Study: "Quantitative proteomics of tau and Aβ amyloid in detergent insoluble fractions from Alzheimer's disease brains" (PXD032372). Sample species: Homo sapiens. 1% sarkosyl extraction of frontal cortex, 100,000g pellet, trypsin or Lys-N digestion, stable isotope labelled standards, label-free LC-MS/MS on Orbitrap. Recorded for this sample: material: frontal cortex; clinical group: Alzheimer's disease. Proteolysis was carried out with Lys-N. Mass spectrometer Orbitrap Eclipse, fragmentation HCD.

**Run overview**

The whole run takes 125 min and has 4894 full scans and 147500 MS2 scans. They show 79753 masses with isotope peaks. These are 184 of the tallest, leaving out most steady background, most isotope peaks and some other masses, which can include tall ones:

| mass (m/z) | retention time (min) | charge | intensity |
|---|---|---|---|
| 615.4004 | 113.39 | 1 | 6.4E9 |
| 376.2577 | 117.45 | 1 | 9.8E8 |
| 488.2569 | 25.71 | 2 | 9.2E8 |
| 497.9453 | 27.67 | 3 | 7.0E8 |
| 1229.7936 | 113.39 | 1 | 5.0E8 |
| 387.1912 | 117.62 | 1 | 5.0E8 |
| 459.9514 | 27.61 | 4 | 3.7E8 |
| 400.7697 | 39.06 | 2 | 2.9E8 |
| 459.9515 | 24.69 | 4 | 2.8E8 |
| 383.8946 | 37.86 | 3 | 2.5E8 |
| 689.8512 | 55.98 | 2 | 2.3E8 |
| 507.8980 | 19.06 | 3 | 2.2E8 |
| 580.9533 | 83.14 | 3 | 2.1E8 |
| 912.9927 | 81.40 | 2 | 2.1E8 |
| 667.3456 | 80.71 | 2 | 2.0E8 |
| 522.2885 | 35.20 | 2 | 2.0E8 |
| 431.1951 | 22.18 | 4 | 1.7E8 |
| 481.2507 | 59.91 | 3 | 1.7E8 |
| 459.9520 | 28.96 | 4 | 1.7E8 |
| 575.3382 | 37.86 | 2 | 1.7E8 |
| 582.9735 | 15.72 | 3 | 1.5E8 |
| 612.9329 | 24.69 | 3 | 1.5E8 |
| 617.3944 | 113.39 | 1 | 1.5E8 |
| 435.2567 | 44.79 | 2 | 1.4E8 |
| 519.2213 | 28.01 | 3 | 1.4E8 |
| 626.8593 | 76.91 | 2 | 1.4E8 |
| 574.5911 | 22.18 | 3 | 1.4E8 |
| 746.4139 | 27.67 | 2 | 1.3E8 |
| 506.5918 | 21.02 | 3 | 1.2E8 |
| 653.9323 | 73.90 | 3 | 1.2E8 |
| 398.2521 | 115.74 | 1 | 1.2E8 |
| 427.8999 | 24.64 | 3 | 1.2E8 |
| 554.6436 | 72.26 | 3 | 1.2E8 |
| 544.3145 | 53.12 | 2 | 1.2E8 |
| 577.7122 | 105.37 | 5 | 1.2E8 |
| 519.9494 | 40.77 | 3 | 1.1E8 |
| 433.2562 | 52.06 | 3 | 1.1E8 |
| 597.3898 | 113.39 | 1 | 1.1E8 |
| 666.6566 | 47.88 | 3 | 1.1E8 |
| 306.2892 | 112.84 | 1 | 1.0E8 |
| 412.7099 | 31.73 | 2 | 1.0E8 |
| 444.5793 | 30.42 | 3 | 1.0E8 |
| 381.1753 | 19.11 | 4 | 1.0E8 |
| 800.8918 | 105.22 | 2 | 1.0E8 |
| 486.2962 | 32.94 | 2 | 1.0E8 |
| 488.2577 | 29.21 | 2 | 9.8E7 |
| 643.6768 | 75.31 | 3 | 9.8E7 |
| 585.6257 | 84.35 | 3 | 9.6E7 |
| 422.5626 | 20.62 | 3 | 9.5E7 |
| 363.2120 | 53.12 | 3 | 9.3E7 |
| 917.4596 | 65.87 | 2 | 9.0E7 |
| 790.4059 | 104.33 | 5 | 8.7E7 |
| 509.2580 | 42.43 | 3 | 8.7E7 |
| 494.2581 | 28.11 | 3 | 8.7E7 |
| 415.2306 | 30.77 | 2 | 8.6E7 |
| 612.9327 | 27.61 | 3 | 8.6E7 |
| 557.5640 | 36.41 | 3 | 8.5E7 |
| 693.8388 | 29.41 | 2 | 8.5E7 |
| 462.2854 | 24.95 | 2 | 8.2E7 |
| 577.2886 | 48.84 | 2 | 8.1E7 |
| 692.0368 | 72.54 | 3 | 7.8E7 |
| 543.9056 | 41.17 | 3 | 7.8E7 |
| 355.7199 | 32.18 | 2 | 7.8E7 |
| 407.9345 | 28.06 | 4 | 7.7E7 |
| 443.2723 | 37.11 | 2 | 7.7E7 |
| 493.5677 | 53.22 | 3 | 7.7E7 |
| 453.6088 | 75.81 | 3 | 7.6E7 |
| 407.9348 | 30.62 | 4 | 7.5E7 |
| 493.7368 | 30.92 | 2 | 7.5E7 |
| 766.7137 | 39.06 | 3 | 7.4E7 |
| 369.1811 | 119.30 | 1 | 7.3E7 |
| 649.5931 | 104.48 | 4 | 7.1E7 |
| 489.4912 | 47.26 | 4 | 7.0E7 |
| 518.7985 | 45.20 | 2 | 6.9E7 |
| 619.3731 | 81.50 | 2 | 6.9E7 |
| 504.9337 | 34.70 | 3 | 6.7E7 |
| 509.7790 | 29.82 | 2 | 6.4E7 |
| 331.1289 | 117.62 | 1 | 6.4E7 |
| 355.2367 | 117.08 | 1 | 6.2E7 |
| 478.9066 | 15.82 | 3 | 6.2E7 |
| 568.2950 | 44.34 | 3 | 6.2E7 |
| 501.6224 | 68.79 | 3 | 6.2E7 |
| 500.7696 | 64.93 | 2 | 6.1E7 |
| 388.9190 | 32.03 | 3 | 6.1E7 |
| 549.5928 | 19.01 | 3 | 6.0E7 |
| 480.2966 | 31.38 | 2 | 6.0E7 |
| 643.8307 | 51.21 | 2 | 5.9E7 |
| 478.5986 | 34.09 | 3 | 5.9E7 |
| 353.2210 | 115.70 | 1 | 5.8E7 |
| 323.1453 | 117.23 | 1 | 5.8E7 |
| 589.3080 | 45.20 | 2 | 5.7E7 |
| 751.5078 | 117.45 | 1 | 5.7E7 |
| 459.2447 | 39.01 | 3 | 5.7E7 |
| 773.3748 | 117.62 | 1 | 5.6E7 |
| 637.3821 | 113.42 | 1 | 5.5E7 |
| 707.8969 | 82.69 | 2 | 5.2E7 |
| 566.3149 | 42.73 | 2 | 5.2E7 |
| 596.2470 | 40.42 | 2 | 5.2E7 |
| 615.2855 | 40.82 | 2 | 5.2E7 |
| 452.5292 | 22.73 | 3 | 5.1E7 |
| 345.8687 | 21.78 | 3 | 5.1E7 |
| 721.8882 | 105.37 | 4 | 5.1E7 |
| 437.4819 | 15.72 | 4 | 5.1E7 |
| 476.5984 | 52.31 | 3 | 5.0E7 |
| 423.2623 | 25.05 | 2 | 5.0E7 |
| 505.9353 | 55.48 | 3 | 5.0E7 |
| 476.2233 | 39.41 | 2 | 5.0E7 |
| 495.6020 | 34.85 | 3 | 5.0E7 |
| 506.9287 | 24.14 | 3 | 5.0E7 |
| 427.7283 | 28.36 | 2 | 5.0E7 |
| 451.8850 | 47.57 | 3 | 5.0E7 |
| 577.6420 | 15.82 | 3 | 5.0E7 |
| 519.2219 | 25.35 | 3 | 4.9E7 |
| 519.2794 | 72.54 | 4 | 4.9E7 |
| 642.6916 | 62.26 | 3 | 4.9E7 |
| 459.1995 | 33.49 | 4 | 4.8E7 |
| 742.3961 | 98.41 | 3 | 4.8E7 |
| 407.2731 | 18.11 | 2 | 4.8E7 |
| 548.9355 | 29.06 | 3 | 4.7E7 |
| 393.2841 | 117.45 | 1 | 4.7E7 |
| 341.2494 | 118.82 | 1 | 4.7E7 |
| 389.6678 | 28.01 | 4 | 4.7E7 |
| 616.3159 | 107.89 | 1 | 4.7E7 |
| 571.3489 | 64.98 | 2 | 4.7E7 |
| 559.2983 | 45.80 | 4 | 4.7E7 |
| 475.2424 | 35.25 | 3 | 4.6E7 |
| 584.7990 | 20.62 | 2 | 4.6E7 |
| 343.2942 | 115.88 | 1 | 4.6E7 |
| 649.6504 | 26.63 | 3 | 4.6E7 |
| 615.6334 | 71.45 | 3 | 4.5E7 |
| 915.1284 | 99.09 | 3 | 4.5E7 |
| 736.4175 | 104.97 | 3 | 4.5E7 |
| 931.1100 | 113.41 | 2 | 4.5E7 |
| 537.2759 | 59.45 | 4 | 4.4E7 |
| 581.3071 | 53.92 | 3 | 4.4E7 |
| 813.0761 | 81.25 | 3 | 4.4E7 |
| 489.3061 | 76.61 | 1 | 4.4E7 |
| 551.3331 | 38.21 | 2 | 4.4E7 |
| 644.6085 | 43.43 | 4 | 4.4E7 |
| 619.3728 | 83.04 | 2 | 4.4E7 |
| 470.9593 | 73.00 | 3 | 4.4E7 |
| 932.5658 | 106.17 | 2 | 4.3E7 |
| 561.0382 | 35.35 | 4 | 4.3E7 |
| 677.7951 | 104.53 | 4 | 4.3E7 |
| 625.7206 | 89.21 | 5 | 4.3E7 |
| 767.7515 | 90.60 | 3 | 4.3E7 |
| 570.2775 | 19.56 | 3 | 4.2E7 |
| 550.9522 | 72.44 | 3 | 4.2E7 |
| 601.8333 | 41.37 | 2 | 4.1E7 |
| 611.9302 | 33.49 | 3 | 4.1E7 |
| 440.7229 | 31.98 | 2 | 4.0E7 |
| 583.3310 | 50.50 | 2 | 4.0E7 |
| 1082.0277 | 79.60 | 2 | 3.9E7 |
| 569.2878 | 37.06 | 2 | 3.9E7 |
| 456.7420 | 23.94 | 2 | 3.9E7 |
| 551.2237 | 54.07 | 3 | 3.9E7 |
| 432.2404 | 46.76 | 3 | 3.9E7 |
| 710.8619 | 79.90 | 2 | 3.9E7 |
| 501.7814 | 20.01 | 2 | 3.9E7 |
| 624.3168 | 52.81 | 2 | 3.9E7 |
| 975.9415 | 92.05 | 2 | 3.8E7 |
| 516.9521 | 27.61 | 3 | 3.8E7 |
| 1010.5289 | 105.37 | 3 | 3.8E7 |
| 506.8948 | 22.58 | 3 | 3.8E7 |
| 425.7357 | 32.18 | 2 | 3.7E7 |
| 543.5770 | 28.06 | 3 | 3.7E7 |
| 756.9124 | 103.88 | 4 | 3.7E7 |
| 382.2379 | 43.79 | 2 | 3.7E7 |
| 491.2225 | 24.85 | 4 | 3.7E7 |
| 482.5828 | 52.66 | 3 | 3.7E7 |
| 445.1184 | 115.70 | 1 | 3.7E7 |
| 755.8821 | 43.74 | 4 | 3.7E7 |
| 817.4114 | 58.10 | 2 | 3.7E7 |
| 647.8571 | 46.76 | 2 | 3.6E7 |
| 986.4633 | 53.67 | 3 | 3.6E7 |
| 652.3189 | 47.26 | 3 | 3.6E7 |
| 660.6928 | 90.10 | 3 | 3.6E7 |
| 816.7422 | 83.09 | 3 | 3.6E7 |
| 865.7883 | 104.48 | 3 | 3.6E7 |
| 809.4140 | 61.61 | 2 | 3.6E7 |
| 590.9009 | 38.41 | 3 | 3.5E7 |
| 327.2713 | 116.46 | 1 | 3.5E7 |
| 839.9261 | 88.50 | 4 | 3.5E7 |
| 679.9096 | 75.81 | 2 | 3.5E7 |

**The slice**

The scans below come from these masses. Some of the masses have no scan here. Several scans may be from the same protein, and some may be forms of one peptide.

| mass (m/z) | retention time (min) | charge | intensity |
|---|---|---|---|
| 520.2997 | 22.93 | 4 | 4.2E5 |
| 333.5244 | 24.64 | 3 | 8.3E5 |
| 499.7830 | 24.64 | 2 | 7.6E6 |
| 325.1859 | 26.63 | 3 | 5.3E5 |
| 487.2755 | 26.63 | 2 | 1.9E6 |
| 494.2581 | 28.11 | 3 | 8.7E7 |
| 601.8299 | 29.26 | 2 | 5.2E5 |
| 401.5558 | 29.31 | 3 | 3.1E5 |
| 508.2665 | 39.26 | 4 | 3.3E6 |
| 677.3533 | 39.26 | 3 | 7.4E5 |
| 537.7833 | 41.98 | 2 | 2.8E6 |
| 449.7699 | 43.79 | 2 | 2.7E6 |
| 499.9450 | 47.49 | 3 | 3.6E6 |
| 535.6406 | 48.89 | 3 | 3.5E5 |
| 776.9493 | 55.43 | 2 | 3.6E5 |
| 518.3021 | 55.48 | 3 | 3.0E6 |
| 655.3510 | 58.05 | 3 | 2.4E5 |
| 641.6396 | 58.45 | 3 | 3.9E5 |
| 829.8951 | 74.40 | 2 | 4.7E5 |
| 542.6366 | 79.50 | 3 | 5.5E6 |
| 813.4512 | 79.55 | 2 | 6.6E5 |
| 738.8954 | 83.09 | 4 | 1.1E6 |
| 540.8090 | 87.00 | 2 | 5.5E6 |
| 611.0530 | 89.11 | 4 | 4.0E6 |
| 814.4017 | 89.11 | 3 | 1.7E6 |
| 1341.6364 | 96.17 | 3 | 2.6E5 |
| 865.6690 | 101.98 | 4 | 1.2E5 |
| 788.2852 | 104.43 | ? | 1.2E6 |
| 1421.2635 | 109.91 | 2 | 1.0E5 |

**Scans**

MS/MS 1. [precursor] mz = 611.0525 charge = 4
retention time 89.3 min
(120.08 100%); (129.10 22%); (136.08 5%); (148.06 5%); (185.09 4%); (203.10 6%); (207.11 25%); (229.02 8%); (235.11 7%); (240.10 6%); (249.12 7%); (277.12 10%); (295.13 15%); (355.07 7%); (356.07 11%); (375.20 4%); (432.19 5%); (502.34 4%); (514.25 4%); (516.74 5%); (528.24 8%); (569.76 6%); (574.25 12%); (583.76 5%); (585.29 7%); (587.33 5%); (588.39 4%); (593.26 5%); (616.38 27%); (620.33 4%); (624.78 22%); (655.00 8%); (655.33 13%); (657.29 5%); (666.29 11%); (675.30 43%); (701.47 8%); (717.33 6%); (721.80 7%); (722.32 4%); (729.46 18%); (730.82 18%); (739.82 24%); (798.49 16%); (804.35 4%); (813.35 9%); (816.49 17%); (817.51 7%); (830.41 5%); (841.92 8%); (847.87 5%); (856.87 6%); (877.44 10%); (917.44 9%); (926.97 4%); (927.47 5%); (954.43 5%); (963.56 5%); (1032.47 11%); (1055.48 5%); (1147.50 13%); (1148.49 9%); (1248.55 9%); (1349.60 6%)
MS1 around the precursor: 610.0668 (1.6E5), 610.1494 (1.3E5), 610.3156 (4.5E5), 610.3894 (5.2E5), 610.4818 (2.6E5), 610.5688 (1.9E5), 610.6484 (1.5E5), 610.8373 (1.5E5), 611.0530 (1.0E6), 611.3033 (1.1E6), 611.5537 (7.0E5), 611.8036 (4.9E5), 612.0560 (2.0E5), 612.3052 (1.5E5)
Assignments:
ion	m/z
F immonium	120.08
y1	148.06
TT-H2O internal	185.09
TT internal	203.10
SF-CO internal	207.11
SF internal	235.11
y2-H2O	277.12
y2	295.13
FIGG internal	375.20
y3	432.19
b4	502.34
y8(2+)	516.74
y9(2+)	574.25
a6	588.39
b6	616.38
y10(2+)	624.78
y11-H2O(2+)	666.29
y11(2+)	675.30
a7	701.47
y5	717.33
b7	729.46
y12-H2O(2+)	730.82
y12(2+)	739.82
b8-H2O	798.49
y13-H2O(2+)	804.35
y13(2+)	813.35
b8	816.49
y6	830.41
y14-H2O(2+)	847.87
y14(2+)	856.87
y7	917.44
b9	963.56
y8	1032.47
y9	1147.50
y10	1248.55
y11	1349.60
Candidate: KLFIGGLSFETTDDSLREHFE - 99%
Protein: Heterogeneous nuclear ribonucleoprotein A3 (HNRNPA3, P51991)

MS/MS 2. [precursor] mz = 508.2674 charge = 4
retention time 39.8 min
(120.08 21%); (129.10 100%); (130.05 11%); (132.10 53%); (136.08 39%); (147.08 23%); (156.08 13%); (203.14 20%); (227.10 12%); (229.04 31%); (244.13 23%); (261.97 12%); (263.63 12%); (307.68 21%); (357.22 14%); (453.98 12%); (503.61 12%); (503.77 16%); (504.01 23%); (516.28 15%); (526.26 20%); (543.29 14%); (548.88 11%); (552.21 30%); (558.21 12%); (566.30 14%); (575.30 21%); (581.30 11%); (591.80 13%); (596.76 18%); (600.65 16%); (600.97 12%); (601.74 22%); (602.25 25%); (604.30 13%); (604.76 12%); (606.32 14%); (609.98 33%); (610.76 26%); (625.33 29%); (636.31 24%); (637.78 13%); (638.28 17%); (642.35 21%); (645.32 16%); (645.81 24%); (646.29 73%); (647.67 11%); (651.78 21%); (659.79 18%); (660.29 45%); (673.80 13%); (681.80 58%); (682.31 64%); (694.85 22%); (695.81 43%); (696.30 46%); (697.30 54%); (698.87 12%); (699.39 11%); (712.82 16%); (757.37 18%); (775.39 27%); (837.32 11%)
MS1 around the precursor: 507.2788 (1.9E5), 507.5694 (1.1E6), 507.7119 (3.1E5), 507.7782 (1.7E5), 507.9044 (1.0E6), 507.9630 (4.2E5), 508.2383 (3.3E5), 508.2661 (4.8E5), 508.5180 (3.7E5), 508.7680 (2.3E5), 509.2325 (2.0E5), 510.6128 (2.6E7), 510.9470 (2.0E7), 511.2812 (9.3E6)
Assignments:
ion	m/z
y2	203.14
b4-NH3(2+)	263.63
p-NH3(4+)	504.01
y10(2+)	516.28
b4-NH3	526.26
b4	543.29
b16(3+)	609.98
b5-NH3	625.33
y12-H2O(2+)	636.31
b5	642.35
y12(2+)	645.32
b17(3+)	647.67
y13(2+)	694.85
y7-H2O	757.37
y7	775.39
Candidate: KREEVVEEGAKEARSELA - 90%
Protein: Microtubule-associated protein 1A (MAP1A, P78559)

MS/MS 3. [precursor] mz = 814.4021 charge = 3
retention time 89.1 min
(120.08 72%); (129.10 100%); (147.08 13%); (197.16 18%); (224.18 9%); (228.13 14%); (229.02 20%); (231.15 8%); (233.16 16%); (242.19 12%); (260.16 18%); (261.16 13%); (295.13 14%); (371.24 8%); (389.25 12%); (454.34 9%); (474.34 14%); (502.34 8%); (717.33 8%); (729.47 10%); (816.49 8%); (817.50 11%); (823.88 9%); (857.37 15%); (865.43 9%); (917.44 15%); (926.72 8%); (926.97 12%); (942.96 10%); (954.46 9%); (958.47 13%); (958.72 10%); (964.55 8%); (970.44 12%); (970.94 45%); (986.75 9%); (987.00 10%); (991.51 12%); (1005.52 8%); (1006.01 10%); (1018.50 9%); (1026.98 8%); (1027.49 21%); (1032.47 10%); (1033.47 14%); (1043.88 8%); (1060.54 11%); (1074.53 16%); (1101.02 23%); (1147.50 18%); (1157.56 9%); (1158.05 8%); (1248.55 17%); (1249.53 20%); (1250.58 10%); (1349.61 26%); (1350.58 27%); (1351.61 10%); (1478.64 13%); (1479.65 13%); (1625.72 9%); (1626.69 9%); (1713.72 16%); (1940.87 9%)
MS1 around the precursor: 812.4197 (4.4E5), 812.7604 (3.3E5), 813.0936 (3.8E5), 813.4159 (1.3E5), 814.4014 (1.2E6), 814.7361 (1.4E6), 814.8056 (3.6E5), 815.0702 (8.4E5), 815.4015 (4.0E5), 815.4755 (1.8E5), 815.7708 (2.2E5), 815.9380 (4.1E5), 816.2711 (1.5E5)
The same neutral mass as scan 1, in a different charge state and at about the same time. Shared peaks include scan 1's b8, y2, y5, y7, y8, y9, y10 and y11.
Assignments:
ion	m/z
F immonium	120.08
b2-H2O	224.18
IGG internal	228.13
b2	242.19
y2	295.13
b3-H2O	371.24
b3	389.25
a4	474.34
b4	502.34
y5	717.33
b7	729.47
b8	816.49
y7	917.44
y17(2+)	970.44
b18(2+)	1005.52
y18(2+)	1026.98
y8	1032.47
y9	1147.50
y10	1248.55
y11	1349.61
y12	1478.64
y12 M+1	1479.65
y13	1625.72
Candidate: KLFIGGLSFETTDDSLREHFE - 99%
Protein: Heterogeneous nuclear ribonucleoprotein A3 (HNRNPA3, P51991)

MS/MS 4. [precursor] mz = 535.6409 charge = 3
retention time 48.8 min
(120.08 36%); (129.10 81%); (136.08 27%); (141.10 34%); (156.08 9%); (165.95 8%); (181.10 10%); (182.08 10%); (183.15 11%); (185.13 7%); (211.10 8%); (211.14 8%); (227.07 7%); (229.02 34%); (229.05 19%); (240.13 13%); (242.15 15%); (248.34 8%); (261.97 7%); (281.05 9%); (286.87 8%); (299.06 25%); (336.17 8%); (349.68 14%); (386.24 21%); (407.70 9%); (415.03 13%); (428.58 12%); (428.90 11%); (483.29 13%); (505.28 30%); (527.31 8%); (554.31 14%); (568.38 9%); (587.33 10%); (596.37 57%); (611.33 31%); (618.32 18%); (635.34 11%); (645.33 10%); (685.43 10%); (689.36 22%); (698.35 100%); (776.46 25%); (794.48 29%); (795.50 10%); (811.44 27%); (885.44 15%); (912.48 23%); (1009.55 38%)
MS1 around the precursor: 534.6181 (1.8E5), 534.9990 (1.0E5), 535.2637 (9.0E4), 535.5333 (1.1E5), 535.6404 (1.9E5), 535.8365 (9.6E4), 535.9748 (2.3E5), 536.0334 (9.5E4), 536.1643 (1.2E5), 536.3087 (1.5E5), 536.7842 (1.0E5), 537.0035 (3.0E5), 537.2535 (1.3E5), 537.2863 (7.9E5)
Assignments:
ion	m/z
b5(2+)	242.15
y6(2+)	349.68
b4	386.24
b5	483.29
y9(2+)	505.28
y4	554.31
a6	568.38
b6	596.37
y5	611.33
y6	698.35
b8-H2O	776.46
b8	794.48
y7	811.44
y8	912.48
y9	1009.55
Candidate: KGTVPLPTISGHREL - 99%
Protein: Microtubule-associated protein 1A (MAP1A, P78559)

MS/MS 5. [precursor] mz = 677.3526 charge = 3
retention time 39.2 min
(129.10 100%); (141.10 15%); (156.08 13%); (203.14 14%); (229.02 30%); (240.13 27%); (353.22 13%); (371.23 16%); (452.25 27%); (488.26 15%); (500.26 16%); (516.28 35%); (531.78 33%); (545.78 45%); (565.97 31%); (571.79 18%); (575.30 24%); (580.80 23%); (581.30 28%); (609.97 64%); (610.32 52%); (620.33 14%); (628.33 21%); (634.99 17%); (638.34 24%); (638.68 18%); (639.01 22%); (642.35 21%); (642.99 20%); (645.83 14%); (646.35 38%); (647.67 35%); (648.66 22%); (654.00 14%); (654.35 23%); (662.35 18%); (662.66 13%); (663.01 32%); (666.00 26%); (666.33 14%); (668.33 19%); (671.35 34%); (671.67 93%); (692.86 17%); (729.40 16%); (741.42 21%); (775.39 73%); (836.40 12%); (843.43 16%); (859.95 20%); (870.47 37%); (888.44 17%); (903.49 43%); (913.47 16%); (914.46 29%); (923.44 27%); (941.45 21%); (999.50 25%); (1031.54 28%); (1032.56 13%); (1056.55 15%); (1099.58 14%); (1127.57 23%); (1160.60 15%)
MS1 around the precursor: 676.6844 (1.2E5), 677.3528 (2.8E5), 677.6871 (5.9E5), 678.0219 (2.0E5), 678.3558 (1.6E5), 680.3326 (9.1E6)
The same neutral mass as scan 2, at another charge. Recurring here: scan 2's b5, y2, y7 and y10(2+).
Assignments:
ion	m/z
y2	203.14
y8(2+)	452.25
b8(2+)	500.26
y10(2+)	516.28
y11-H2O(2+)	571.79
y5	575.30
y11(2+)	580.80
y11(2+) M+1	581.30
b11(2+)	628.33
b5	642.35
y6	646.35
p-H2O(3+)	671.35
p-NH3(3+)	671.67
b12(2+)	692.86
b6	741.42
y7	775.39
b7	870.47
y8	903.49
b16(2+)	914.46
b8	999.50
y10	1031.54
b9	1056.55
b10	1127.57
y11	1160.60
Candidate: KREEVVEEGAKEARSELA - 99%
Protein: Microtubule-associated protein 1A (MAP1A, P78559)

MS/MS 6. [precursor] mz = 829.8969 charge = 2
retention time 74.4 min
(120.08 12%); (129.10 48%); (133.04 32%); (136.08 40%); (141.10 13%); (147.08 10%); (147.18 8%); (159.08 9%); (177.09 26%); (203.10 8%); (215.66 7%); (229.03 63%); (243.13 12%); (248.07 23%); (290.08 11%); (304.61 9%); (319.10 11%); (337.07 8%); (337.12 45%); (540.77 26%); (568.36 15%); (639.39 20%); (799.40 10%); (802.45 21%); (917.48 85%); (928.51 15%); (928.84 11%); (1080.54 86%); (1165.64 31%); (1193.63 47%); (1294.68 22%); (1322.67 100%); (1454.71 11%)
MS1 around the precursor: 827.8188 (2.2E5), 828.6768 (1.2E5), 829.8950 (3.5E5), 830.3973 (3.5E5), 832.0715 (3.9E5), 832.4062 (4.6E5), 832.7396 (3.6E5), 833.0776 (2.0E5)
Assignments:
ion	m/z
C(cam) immonium	133.04
Y immonium	136.08
y2-H2O	159.08
y2	177.09
LE internal	243.13
C[Carbamidomethyl]S internal	248.07
EC[Carbamidomethyl] internal	290.08
y3-H2O	319.10
y3	337.12
b9(2+)	540.77
b5	568.36
b6	639.39
b7	802.45
b8	917.48
b9	1080.54
b10	1193.63
a11	1294.68
b11	1322.67
Candidate: AVRIQAYDYLEC[Carbamidomethyl]SA - 99%
Protein: Rho-related GTP-binding protein RhoB (RHOB, P62745)

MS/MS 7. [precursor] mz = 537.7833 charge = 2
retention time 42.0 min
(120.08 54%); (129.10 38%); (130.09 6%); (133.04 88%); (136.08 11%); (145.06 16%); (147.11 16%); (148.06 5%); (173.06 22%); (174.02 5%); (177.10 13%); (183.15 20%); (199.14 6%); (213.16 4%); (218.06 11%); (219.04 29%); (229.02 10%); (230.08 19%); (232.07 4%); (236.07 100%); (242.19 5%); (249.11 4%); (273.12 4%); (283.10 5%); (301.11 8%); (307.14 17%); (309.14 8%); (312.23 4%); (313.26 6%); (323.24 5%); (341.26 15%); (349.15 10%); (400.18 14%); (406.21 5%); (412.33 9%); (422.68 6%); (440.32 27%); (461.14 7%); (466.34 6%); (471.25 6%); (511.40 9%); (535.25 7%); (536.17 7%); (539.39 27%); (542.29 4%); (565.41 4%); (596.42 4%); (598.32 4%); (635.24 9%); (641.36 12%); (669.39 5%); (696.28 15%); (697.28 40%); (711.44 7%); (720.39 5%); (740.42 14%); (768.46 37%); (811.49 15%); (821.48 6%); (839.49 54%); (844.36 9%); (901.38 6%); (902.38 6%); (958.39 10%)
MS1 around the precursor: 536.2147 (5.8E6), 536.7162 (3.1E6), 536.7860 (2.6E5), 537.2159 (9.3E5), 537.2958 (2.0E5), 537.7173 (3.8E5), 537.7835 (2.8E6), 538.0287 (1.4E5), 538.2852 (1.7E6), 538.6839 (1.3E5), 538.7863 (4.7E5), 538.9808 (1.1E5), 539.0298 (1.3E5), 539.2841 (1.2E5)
Assignments:
ion	m/z
C(cam) immonium	133.04
y2-H2O	218.06
GDG internal	230.08
y2	236.07
b2	242.19
GDGA internal	301.11
LVV internal	312.23
a3	313.26
b3-H2O	323.24
b3	341.26
a4	412.33
b4	440.32
y5-H2O	461.14
a5	511.40
y6	536.17
b5	539.39
b6	596.42
y7	635.24
b7	711.44
b8	768.46
b9-H2O	821.48
b9	839.49
Candidate: KLVVVGDGAC[Carbamidomethyl]G - 99%
Protein: Rho-related GTP-binding protein RhoB (RHOB, P62745)

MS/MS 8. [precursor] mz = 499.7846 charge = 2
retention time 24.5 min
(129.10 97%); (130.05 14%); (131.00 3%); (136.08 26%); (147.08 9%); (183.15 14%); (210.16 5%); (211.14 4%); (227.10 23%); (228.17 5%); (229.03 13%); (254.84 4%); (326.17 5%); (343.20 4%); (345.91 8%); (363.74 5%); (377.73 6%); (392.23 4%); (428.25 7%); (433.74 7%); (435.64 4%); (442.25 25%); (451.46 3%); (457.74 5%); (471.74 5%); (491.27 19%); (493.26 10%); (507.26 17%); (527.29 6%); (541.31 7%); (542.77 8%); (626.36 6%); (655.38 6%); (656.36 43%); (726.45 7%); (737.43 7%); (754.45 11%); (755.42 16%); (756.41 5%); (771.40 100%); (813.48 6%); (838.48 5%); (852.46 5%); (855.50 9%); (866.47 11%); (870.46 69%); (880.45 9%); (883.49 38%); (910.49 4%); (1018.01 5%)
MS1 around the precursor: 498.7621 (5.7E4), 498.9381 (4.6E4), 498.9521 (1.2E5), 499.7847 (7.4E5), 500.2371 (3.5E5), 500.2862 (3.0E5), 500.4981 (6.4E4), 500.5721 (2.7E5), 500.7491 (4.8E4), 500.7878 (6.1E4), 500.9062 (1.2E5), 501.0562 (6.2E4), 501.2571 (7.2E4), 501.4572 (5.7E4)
Assignments:
ion	m/z
b2-H2O	210.16
b2-NH3	211.14
y2-H2O	227.10
b2	228.17
b3-NH3	326.17
b3	343.20
b7(2+)	377.73
b8-NH3(2+)	433.74
b8(2+)	442.25
p-NH3(2+)	491.27
b6	655.38
y6	656.36
a7	726.45
b7-NH3	737.43
b7	754.45
y7	771.40
y8-H2O	852.46
a8	855.50
b8-NH3	866.47
y8	870.46
b8	883.49
Candidate: KVDGRVVEP - 99%
Protein: Heterogeneous nuclear ribonucleoprotein A3 (HNRNPA3, P51991) (or a close relative)

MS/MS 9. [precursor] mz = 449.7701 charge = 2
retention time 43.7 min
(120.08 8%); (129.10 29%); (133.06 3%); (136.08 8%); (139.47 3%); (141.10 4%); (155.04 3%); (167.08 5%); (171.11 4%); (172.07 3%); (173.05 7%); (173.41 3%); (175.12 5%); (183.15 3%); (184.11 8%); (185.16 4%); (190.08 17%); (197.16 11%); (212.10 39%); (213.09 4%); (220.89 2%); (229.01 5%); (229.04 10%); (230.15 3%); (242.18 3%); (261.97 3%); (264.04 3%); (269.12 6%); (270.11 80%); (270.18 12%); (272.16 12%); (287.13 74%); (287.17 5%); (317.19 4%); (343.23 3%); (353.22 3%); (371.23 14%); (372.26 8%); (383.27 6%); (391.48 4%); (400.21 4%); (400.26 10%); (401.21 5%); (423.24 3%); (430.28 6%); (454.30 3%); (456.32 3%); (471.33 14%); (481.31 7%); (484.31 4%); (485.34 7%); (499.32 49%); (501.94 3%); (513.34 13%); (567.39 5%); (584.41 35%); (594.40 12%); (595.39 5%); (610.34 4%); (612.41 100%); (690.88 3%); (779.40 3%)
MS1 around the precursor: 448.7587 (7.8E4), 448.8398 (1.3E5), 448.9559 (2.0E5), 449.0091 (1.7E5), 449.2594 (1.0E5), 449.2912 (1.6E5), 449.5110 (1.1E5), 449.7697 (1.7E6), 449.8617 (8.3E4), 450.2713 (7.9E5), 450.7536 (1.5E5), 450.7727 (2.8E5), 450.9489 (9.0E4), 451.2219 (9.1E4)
Assignments:
ion	m/z
GI internal	171.11
y2-H2O	172.07
y2-NH3	173.05
PN-CO internal	184.11
y2	190.08
PN internal	212.10
b2	230.15
y3-H2O	269.12
y3-NH3	270.11
GIV internal	270.18
TGI internal	272.16
y3	287.13
b3	287.17
TGIV internal	371.23
a4	372.26
GIVL internal	383.27
b4	400.26
a5	471.33
b5-H2O	481.31
b5	499.32
a6	584.41
b6-H2O	594.40
b6	612.41
Candidate: KTGIVLPNG - 99%
Protein: Microtubule-associated protein 1A (MAP1A, P78559)

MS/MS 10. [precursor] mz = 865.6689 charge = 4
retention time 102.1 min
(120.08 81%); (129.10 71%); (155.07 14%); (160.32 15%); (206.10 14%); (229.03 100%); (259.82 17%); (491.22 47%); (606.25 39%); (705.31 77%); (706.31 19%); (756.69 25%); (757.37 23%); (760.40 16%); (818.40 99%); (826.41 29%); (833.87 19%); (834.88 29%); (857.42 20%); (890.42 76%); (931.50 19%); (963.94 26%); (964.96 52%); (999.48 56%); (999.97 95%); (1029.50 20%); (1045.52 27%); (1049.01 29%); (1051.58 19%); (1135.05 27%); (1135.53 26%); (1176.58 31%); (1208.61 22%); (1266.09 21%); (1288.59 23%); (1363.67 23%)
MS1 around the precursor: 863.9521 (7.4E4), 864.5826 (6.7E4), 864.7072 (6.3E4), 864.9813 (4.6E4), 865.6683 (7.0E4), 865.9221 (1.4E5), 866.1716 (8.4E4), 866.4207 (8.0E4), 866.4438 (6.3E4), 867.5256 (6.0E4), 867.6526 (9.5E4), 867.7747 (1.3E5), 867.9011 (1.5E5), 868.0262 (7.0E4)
Assignments:
ion	m/z
F immonium	120.08
y5	491.22
y6	606.25
y7	705.31
b21(3+)	756.69
y8	818.40
b15(2+)	833.87
b16(2+)	890.42
y9	931.50
b17(2+)	963.94
b18(2+)	999.48
y10	1045.52
b19(2+)	1049.01
y13	1363.67
Candidate: KPC[Carbamidomethyl]C[Carbamidomethyl]YIFPGGRGDSALFAVNGFNILVDGGSDR - 90%
Protein: Microtubule-associated protein 1A (MAP1A, P78559)

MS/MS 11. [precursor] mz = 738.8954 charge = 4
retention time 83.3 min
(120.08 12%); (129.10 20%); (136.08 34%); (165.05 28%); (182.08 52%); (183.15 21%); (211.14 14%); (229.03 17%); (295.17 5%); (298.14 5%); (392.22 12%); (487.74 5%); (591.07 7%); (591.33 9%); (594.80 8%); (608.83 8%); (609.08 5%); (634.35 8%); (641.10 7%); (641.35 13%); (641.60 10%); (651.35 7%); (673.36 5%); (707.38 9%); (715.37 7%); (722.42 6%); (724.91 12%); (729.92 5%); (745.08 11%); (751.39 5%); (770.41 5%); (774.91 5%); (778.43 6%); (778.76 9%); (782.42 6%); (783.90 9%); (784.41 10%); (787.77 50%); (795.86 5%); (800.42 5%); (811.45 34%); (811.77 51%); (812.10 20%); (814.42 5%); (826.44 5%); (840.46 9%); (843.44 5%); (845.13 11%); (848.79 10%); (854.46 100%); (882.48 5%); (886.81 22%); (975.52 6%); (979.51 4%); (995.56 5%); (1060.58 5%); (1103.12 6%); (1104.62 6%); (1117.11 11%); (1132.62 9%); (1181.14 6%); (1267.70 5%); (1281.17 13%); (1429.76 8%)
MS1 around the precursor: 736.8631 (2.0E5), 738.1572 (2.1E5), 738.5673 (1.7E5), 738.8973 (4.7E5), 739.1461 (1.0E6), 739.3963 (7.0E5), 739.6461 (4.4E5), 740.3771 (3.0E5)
Assignments:
ion	m/z
Y immonium	136.08
y1	182.08
PL-CO internal	183.15
PL internal	211.14
y2	295.17
AEP internal	298.14
y3	392.22
b8(2+)	487.74
b10(2+)	594.80
b11(2+)	651.35
b18(3+)	707.38
b12(2+)	715.37
b19(3+)	745.08
b13-H2O(2+)	774.91
b13(2+)	783.90
b13(2+) M+1	784.41
b20(3+)	787.77
b21(3+)	811.45
y14(2+)	826.44
b14(2+)	840.46
b22(3+)	854.46
b23(3+)	886.81
b16(2+)	975.52
b18(2+)	1060.58
b19(2+)	1117.11
b20(2+)	1181.14
b22(2+)	1281.17
b12	1429.76
Candidate: KRSIEEAC[Carbamidomethyl]LTLQHLNRLGIQAEPLY - 99%
Protein: Microtubule-associated protein 1A (MAP1A, P78559)

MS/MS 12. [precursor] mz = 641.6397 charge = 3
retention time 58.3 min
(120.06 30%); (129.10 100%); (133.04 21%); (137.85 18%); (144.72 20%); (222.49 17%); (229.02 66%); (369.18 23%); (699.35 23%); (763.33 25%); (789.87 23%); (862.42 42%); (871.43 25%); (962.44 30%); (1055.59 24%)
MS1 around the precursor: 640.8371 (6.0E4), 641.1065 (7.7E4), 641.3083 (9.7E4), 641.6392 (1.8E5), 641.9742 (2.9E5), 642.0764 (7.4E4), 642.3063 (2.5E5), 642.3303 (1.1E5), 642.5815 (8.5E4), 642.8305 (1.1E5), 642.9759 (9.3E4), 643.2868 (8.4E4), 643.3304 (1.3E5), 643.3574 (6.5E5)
Assignments:
ion	m/z
y1	120.06
C(cam) immonium	133.04
y6	763.33
b13(2+)	789.87
y7	862.42
b8	962.44
Candidate: KWGTLTDC[Carbamidomethyl]VVM[Oxidation]RDPQT - 90%
Protein: Heterogeneous nuclear ribonucleoprotein A3 (HNRNPA3, P51991)

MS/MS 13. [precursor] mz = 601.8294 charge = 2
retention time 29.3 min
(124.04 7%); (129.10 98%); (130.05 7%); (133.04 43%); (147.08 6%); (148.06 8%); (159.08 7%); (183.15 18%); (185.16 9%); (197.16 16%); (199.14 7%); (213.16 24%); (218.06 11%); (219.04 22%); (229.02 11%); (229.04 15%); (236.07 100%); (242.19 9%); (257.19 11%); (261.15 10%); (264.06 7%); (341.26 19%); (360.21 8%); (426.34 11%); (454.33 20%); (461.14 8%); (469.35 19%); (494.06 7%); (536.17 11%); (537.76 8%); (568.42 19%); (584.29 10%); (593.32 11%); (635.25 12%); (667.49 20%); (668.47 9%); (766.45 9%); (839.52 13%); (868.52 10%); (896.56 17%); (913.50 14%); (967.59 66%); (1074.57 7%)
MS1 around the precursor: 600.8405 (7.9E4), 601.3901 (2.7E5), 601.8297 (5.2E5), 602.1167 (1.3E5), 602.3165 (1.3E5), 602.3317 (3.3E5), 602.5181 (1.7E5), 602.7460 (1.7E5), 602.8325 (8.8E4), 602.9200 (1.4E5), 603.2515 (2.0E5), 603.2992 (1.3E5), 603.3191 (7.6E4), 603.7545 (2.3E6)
Against scan 7, the neutral mass is about 128.09 Da heavier. Shared peaks include scan 7's y2, y6 and y7. Shifted by that mass: that scan's b3 to 469.35 (b4 here), b4 to 568.42 (b5 here), b5 to 667.49 (b6 here), b7 to 839.52 (b8 here), b8 to 896.56 (b9 here).
Assignments:
ion	m/z
C(cam) immonium	133.04
LV-CO internal	185.16
VV internal	199.14
LV internal	213.16
y2-H2O	218.06
y2	236.07
KL internal	242.19
b2	257.19
KLV internal	341.26
y5-H2O	461.14
b4	469.35
y6	536.17
b5	568.42
p-NH3(2+)	593.32
y7	635.25
b6	667.49
b8	839.52
b9	896.56
b10	967.59
y11	1074.57
Candidate: KKLVVVGDGAC[Carbamidomethyl]G - 99%
Protein: Rho-related GTP-binding protein RhoB (RHOB, P62745)

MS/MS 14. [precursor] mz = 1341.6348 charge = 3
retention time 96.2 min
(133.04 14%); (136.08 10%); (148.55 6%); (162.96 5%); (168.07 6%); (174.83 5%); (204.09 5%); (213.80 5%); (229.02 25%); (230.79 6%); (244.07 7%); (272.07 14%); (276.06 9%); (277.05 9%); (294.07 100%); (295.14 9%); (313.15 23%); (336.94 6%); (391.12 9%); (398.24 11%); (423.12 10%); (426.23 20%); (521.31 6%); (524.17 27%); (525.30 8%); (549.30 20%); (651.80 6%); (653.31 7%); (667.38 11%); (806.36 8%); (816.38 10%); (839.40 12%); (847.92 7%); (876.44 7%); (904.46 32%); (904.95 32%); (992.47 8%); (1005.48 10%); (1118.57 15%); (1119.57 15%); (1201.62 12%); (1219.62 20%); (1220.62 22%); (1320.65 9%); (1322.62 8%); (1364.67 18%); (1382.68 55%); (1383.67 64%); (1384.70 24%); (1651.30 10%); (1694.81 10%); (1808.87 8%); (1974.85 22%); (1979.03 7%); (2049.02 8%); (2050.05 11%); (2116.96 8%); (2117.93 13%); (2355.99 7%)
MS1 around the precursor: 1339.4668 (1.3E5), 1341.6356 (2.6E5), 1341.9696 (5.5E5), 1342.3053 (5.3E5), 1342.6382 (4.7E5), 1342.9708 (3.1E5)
Assignments:
ion	m/z
C(cam) immonium	133.04
Y immonium	136.08
y2-H2O	276.06
y2	294.07
PTN-H2O internal	295.14
PTN internal	313.15
NIVA internal	398.24
y3	423.12
PTNI internal	426.23
a5	521.31
y4	524.17
PTNIV internal	525.30
b5	549.30
b15-NH3(2+)	839.40
b15(2+)	847.92
b8	876.44
b16(2+)	904.46
b9	1005.48
b10	1118.57
b10 M+1	1119.57
b11-H2O	1201.62
b11	1219.62
b11 M+1	1220.62
b12-H2O	1364.67
b12	1382.68
b12 M+1	1383.67
b15	1694.81
y18	1974.85
b19	2049.02
y20	2116.96
Candidate: KVYGTPETELTYPTNIVAAPLAEEEHVSSATSITEC[Carbamidomethyl]D - 90%
Protein: Microtubule-associated protein 1A (MAP1A, P78559)

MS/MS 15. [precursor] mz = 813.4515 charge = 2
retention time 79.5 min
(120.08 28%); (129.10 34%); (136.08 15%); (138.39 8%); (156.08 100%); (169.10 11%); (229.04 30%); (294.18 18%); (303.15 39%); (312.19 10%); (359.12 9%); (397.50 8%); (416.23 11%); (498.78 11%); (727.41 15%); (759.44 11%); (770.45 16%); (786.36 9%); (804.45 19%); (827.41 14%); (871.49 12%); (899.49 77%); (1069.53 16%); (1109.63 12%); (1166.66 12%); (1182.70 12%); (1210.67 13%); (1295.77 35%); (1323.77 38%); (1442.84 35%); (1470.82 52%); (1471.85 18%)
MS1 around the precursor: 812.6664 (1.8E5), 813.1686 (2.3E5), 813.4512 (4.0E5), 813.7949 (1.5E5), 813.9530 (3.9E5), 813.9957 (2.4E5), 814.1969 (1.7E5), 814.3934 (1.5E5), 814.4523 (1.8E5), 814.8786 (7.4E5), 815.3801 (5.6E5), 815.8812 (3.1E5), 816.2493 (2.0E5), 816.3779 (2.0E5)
Assignments:
ion	m/z
F immonium	120.08
y1	156.08
y2	303.15
y3	416.23
b9(2+)	498.78
y6	727.41
b7	770.45
p-H2O(2+)	804.45
a8	871.49
b8	899.49
b10	1109.63
b11	1210.67
a12	1295.77
b12	1323.77
a13	1442.84
b13	1470.82
Candidate: RVVSNTIEPLTLFH - 99%
Protein: Microtubule-associated protein 1A (MAP1A, P78559)

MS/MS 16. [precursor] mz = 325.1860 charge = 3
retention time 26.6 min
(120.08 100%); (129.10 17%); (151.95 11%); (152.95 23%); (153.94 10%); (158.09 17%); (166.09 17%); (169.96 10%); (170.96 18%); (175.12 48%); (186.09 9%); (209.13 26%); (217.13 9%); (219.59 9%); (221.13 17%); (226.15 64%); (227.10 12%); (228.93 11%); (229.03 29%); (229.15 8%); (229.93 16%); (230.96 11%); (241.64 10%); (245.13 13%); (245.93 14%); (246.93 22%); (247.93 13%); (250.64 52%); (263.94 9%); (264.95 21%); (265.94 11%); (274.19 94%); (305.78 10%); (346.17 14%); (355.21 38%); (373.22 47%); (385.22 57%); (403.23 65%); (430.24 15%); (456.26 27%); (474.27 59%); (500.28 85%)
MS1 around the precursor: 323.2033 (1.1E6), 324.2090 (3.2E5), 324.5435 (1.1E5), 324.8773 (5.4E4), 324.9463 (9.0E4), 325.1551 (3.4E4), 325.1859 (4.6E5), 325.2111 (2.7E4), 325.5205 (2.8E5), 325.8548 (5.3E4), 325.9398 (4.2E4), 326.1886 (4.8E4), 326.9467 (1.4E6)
Assignments:
ion	m/z
F immonium	120.08
y1-NH3	158.09
y1	175.12
b2-NH3	209.13
PF-CO internal	217.13
b2	226.15
PE internal	227.10
y4-H2O(2+)	241.64
PF internal	245.13
y4(2+)	250.64
y2	274.19
PFT internal	346.17
b3-H2O	355.21
b3	373.22
y3-H2O	385.22
y3	403.23
b4-H2O	456.26
b4	474.27
y4	500.28
Candidate: KPFTPEVR - 99%
Protein: Microtubule-associated protein 1A (MAP1A, P78559)

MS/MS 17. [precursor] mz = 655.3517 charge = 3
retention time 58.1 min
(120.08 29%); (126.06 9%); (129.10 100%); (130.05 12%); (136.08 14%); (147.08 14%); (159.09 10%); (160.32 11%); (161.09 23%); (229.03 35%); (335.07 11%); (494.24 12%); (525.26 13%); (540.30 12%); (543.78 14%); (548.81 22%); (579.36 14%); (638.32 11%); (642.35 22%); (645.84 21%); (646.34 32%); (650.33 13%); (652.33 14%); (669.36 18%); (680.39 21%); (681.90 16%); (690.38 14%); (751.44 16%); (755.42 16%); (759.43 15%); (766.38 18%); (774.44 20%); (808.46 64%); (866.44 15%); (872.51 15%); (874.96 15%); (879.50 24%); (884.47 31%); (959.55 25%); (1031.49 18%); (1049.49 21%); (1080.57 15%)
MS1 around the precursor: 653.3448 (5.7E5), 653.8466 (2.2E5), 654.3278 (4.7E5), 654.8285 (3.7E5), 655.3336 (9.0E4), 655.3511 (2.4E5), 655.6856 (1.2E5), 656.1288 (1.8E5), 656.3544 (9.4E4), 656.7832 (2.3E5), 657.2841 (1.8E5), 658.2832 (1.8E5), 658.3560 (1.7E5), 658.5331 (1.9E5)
Assignments:
ion	m/z
y1-H2O	129.10
Y immonium	136.08
y4	579.36
b6	642.35
y5	680.39
y6	751.44
b7	755.42
b15-NH3(2+)	766.38
y7	808.46
b8-H2O	866.44
y8	879.50
b8	884.47
y10	1080.57
Candidate: KVDVEALENSAGATYIRK - 90%
Protein: Signal recognition particle subunit SRP72 (SRP72, O76094)

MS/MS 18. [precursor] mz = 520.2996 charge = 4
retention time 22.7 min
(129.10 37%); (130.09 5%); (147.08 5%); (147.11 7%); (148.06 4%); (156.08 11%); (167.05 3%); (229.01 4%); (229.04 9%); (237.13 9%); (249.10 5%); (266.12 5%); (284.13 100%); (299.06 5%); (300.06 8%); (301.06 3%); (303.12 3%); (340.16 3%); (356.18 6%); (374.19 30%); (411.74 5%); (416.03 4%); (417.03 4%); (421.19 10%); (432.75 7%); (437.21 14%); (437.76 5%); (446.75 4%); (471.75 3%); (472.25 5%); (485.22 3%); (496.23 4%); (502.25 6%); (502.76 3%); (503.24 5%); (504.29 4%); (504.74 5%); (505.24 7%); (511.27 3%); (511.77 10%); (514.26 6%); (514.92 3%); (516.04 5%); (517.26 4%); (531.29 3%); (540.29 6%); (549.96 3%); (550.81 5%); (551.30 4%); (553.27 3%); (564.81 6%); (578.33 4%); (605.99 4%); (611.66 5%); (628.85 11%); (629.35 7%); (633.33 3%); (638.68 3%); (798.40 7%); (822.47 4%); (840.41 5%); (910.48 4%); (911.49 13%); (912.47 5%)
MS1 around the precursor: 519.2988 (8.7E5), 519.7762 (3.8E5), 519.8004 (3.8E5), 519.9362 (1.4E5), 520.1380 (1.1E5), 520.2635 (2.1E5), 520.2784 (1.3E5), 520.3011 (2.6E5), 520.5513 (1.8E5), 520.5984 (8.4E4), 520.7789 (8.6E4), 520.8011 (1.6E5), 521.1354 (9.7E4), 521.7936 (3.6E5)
Assignments:
ion	m/z
y1-H2O	129.10
y1-NH3	130.09
y1	147.11
y8(2+)	411.74
b8(2+)	471.75
p-NH3(4+)	516.04
b15(3+)	540.29
b10(2+)	564.81
b17(3+)	611.66
b11(2+)	628.85
y8	822.47
Candidate: KRAVSREDSVKPGAHLTVK - 90%
Protein: Heterogeneous nuclear ribonucleoprotein A3 (HNRNPA3, P51991)

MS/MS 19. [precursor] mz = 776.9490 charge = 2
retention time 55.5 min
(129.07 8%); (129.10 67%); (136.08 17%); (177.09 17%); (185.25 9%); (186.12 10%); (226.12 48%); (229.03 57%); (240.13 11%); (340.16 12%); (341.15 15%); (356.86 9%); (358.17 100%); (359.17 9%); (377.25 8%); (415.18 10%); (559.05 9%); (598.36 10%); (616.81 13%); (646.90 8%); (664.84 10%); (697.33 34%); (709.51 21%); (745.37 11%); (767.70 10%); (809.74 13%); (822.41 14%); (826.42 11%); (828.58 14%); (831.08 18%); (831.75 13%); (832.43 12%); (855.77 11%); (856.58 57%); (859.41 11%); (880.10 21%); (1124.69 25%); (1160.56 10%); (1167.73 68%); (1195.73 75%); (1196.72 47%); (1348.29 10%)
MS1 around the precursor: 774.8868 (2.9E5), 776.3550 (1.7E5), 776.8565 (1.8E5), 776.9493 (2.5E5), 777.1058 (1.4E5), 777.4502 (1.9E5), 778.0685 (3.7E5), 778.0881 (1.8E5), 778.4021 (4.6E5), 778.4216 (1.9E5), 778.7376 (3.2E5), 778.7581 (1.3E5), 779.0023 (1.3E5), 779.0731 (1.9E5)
Assignments:
ion	m/z
y3-H2O	340.16
y3-NH3	341.15
y3	358.17
b11(2+)	598.36
b12(2+)	646.90
y7	697.33
b6	709.51
a7	828.58
b7	856.58
b10	1124.69
a11	1167.73
b11	1195.73
Candidate: KIVRVLFPGNAPQN - 90%
Protein: Microtubule-associated protein 1A (MAP1A, P78559)

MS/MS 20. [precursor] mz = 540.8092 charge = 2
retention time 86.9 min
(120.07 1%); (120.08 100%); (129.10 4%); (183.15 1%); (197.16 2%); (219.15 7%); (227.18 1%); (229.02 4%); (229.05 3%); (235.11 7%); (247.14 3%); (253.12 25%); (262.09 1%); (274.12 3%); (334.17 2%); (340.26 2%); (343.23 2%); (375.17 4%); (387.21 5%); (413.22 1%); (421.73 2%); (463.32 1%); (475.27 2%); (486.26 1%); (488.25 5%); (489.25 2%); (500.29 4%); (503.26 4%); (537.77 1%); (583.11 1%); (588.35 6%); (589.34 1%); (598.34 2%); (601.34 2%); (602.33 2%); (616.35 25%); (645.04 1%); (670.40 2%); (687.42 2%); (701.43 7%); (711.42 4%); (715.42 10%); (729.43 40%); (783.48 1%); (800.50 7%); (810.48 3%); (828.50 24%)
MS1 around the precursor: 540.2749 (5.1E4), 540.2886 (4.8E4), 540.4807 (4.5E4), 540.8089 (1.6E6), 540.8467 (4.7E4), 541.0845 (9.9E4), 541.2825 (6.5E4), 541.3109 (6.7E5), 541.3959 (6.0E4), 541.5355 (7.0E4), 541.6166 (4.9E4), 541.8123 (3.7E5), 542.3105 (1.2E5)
Assignments:
ion	m/z
F immonium	120.08
VF-CO internal	219.15
LL internal	227.18
y2-H2O	235.11
VF internal	247.14
y2	253.12
TC[Carbamidomethyl] internal	262.09
C[Carbamidomethyl]L internal	274.12
y3-H2O	334.17
LLI internal	340.26
TC[Carbamidomethyl]L internal	375.17
a4	475.27
TC[Carbamidomethyl]LL internal	488.25
C[Carbamidomethyl]LLI internal	500.29
b4	503.26
a5	588.35
b5-H2O	598.34
b5	616.35
a6	701.43
b6-H2O	711.42
b6	729.43
a7	800.50
b7-H2O	810.48
b7	828.50
Candidate: KTC[Carbamidomethyl]LLIVFS - 99%
Protein: Rho-related GTP-binding protein RhoB (RHOB, P62745) (or a close relative)

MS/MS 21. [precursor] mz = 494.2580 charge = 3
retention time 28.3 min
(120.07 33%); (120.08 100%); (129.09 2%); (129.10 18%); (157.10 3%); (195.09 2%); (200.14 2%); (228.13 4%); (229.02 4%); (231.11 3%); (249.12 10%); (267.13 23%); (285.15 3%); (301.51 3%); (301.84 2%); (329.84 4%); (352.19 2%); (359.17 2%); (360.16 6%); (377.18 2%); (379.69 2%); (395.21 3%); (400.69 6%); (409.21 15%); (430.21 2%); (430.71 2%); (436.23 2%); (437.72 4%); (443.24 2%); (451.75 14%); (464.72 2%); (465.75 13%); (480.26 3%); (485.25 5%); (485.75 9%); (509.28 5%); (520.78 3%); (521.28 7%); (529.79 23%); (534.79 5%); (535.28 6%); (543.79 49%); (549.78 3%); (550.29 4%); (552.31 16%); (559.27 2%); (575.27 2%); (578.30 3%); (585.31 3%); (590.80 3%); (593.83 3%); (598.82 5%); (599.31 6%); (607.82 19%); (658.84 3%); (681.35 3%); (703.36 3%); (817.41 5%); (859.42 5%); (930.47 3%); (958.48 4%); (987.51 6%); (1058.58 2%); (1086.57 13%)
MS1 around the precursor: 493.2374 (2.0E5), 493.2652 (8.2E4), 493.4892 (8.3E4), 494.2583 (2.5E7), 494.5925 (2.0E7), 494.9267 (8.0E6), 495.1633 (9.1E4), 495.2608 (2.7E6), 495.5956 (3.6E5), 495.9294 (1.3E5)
Assignments:
ion	m/z
F immonium	120.08
b2	200.14
y2-H2O	249.12
y2	267.13
y3-H2O	377.18
b10-H2O(2+)	534.79
b10-NH3(2+)	535.28
b10(2+)	543.79
b11-H2O(2+)	598.82
b11(2+)	607.82
a10	1058.58
b10	1086.57
Candidate: KADTISKNDLQTF - 75% / another sequence or form - 25%
Protein: Septin-14 (SEPTIN14, Q6ZU15), if the peptide is right

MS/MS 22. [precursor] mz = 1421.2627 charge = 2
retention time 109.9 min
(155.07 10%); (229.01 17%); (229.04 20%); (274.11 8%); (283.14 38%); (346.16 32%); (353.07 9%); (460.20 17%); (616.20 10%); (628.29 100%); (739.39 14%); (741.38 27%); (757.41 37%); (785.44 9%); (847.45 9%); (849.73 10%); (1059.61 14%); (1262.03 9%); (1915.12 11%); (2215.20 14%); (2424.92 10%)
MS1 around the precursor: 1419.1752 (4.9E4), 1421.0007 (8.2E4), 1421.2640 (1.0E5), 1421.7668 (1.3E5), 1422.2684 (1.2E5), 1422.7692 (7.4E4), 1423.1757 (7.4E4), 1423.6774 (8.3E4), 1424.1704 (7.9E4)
Assignments:
ion	m/z
PAN internal	283.14
y3	346.16
y4	460.20
y6	628.29
b7-H2O	739.39
y7	741.38
b7	757.41
Candidate: KEAEISVPYLTSITALVVWLPANPTE - 60% / another sequence or form - 40%
Protein: Microtubule-associated protein 1A (MAP1A, P78559), if the peptide is right

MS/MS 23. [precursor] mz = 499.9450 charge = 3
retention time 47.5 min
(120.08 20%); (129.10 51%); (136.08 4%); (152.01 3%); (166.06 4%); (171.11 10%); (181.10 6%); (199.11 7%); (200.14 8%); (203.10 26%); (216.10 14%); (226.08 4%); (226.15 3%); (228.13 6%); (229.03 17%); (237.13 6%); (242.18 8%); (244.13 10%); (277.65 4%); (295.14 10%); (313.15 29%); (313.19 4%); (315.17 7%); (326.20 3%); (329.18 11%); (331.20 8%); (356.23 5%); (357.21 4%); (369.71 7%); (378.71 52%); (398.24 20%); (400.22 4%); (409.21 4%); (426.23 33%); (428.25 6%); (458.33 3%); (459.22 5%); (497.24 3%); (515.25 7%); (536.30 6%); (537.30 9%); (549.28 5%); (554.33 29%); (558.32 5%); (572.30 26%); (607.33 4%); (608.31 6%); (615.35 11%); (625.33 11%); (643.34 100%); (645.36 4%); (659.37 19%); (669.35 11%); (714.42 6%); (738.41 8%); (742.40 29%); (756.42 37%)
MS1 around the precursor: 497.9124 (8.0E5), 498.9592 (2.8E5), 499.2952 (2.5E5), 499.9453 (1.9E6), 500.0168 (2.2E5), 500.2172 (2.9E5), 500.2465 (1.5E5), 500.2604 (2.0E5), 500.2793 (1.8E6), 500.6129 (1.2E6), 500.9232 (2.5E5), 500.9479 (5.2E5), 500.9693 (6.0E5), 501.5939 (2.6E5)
Assignments:
ion	m/z
AV internal	171.11
PT-H2O internal	181.10
PT internal	199.11
NL-CO internal	200.14
y2	203.10
TN internal	216.10
KP internal	226.15
NL internal	228.13
LK internal	242.18
b2	244.13
b6-H2O(2+)	277.65
PTN-H2O internal	295.14
PTN internal	313.15
y3-H2O	313.19
SGAV internal	315.17
TNL internal	329.18
y3	331.20
NLK internal	356.23
b3	357.21
y7-H2O(2+)	369.71
y7(2+)	378.71
PTNL internal	426.23
b4	428.25
PTNLK internal	554.33
y5	558.32
b6	572.30
a7	615.35
b7-H2O	625.33
b7	643.34
y6	659.37
y7-H2O	738.41
b8	742.40
y7	756.42
Candidate: KDLASGAVPTNLKPS - 99%
Protein: Microtubule-associated protein 1A (MAP1A, P78559)

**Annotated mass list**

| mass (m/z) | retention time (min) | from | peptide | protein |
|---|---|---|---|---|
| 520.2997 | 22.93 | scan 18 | KRAVSREDSVKPGAHLTVK | HNRNPA3 |
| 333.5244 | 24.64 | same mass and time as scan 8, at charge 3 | KVDGRVVEP | HNRNPA3 (or a close relative) |
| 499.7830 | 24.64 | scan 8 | KVDGRVVEP | HNRNPA3 (or a close relative) |
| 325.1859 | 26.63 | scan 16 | KPFTPEVR | MAP1A |
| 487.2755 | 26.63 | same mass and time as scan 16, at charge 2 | KPFTPEVR | MAP1A |
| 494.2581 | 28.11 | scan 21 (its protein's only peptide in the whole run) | KADTISKNDLQTF (uncertain) | SEPTIN14, if the peptide is right (rests on one peptide) |
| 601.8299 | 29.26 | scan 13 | KKLVVVGDGAC[Carbamidomethyl]G | RHOB |
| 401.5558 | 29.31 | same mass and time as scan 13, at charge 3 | KKLVVVGDGAC[Carbamidomethyl]G | RHOB |
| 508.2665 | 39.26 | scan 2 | KREEVVEEGAKEARSELA | MAP1A |
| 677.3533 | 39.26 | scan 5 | KREEVVEEGAKEARSELA | MAP1A |
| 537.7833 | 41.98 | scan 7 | KLVVVGDGAC[Carbamidomethyl]G | RHOB |
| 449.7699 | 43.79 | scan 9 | KTGIVLPNG | MAP1A |
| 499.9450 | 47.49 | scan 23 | KDLASGAVPTNLKPS | MAP1A |
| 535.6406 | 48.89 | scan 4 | KGTVPLPTISGHREL | MAP1A |
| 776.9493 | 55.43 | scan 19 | KIVRVLFPGNAPQN | MAP1A |
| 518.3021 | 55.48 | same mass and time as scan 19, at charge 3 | KIVRVLFPGNAPQN | MAP1A |
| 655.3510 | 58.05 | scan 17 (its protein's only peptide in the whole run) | KVDVEALENSAGATYIRK | SRP72 (rests on one peptide) |
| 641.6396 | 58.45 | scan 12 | KWGTLTDC[Carbamidomethyl]VVM[Oxidation]RDPQT | HNRNPA3 |
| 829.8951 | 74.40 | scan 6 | AVRIQAYDYLEC[Carbamidomethyl]SA | RHOB |
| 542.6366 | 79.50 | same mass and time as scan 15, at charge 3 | RVVSNTIEPLTLFH | MAP1A |
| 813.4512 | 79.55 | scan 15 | RVVSNTIEPLTLFH | MAP1A |
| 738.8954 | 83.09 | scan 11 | KRSIEEAC[Carbamidomethyl]LTLQHLNRLGIQAEPLY | MAP1A |
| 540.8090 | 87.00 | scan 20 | KTC[Carbamidomethyl]LLIVFS | RHOB (or a close relative) |
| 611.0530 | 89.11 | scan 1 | KLFIGGLSFETTDDSLREHFE | HNRNPA3 |
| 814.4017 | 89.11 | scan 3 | KLFIGGLSFETTDDSLREHFE | HNRNPA3 |
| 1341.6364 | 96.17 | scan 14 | KVYGTPETELTYPTNIVAAPLAEEEHVSSATSITEC[Carbamidomethyl]D | MAP1A |
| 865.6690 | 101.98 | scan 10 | KPC[Carbamidomethyl]C[Carbamidomethyl]YIFPGGRGDSALFAVNGFNILVDGGSDR | MAP1A |
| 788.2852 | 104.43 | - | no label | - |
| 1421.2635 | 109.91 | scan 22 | KEAEISVPYLTSITALVVWLPANPTE (uncertain) | MAP1A, if the peptide is right |

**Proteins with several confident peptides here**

- Scans 1, 3, 8, 12 and 18: 4 peptides of Heterogeneous nuclear ribonucleoprotein A3 (HNRNPA3, P51991). These scans cover residues 36-72 and 99-126 of its 378 residues. 1 of the peptides could also come from a close relative.
- Scans 2, 4, 5, 9, 10, 11, 14, 15, 16, 19 and 23: 10 peptides of Microtubule-associated protein 1A (MAP1A, P78559). These scans cover residues 37-68, 153-191, 226-234, 261-274, 297-311, 336-353, 465-472, 509-523 and 800-836 of its 2803 residues. Scan 22 may belong here too.
- Scans 6, 7, 13 and 20: 4 peptides of Rho-related GTP-binding protein RhoB (RHOB, P62745). These scans cover residues 6-26 and 148-161 of its 196 residues. 1 of the peptides could also come from a close relative.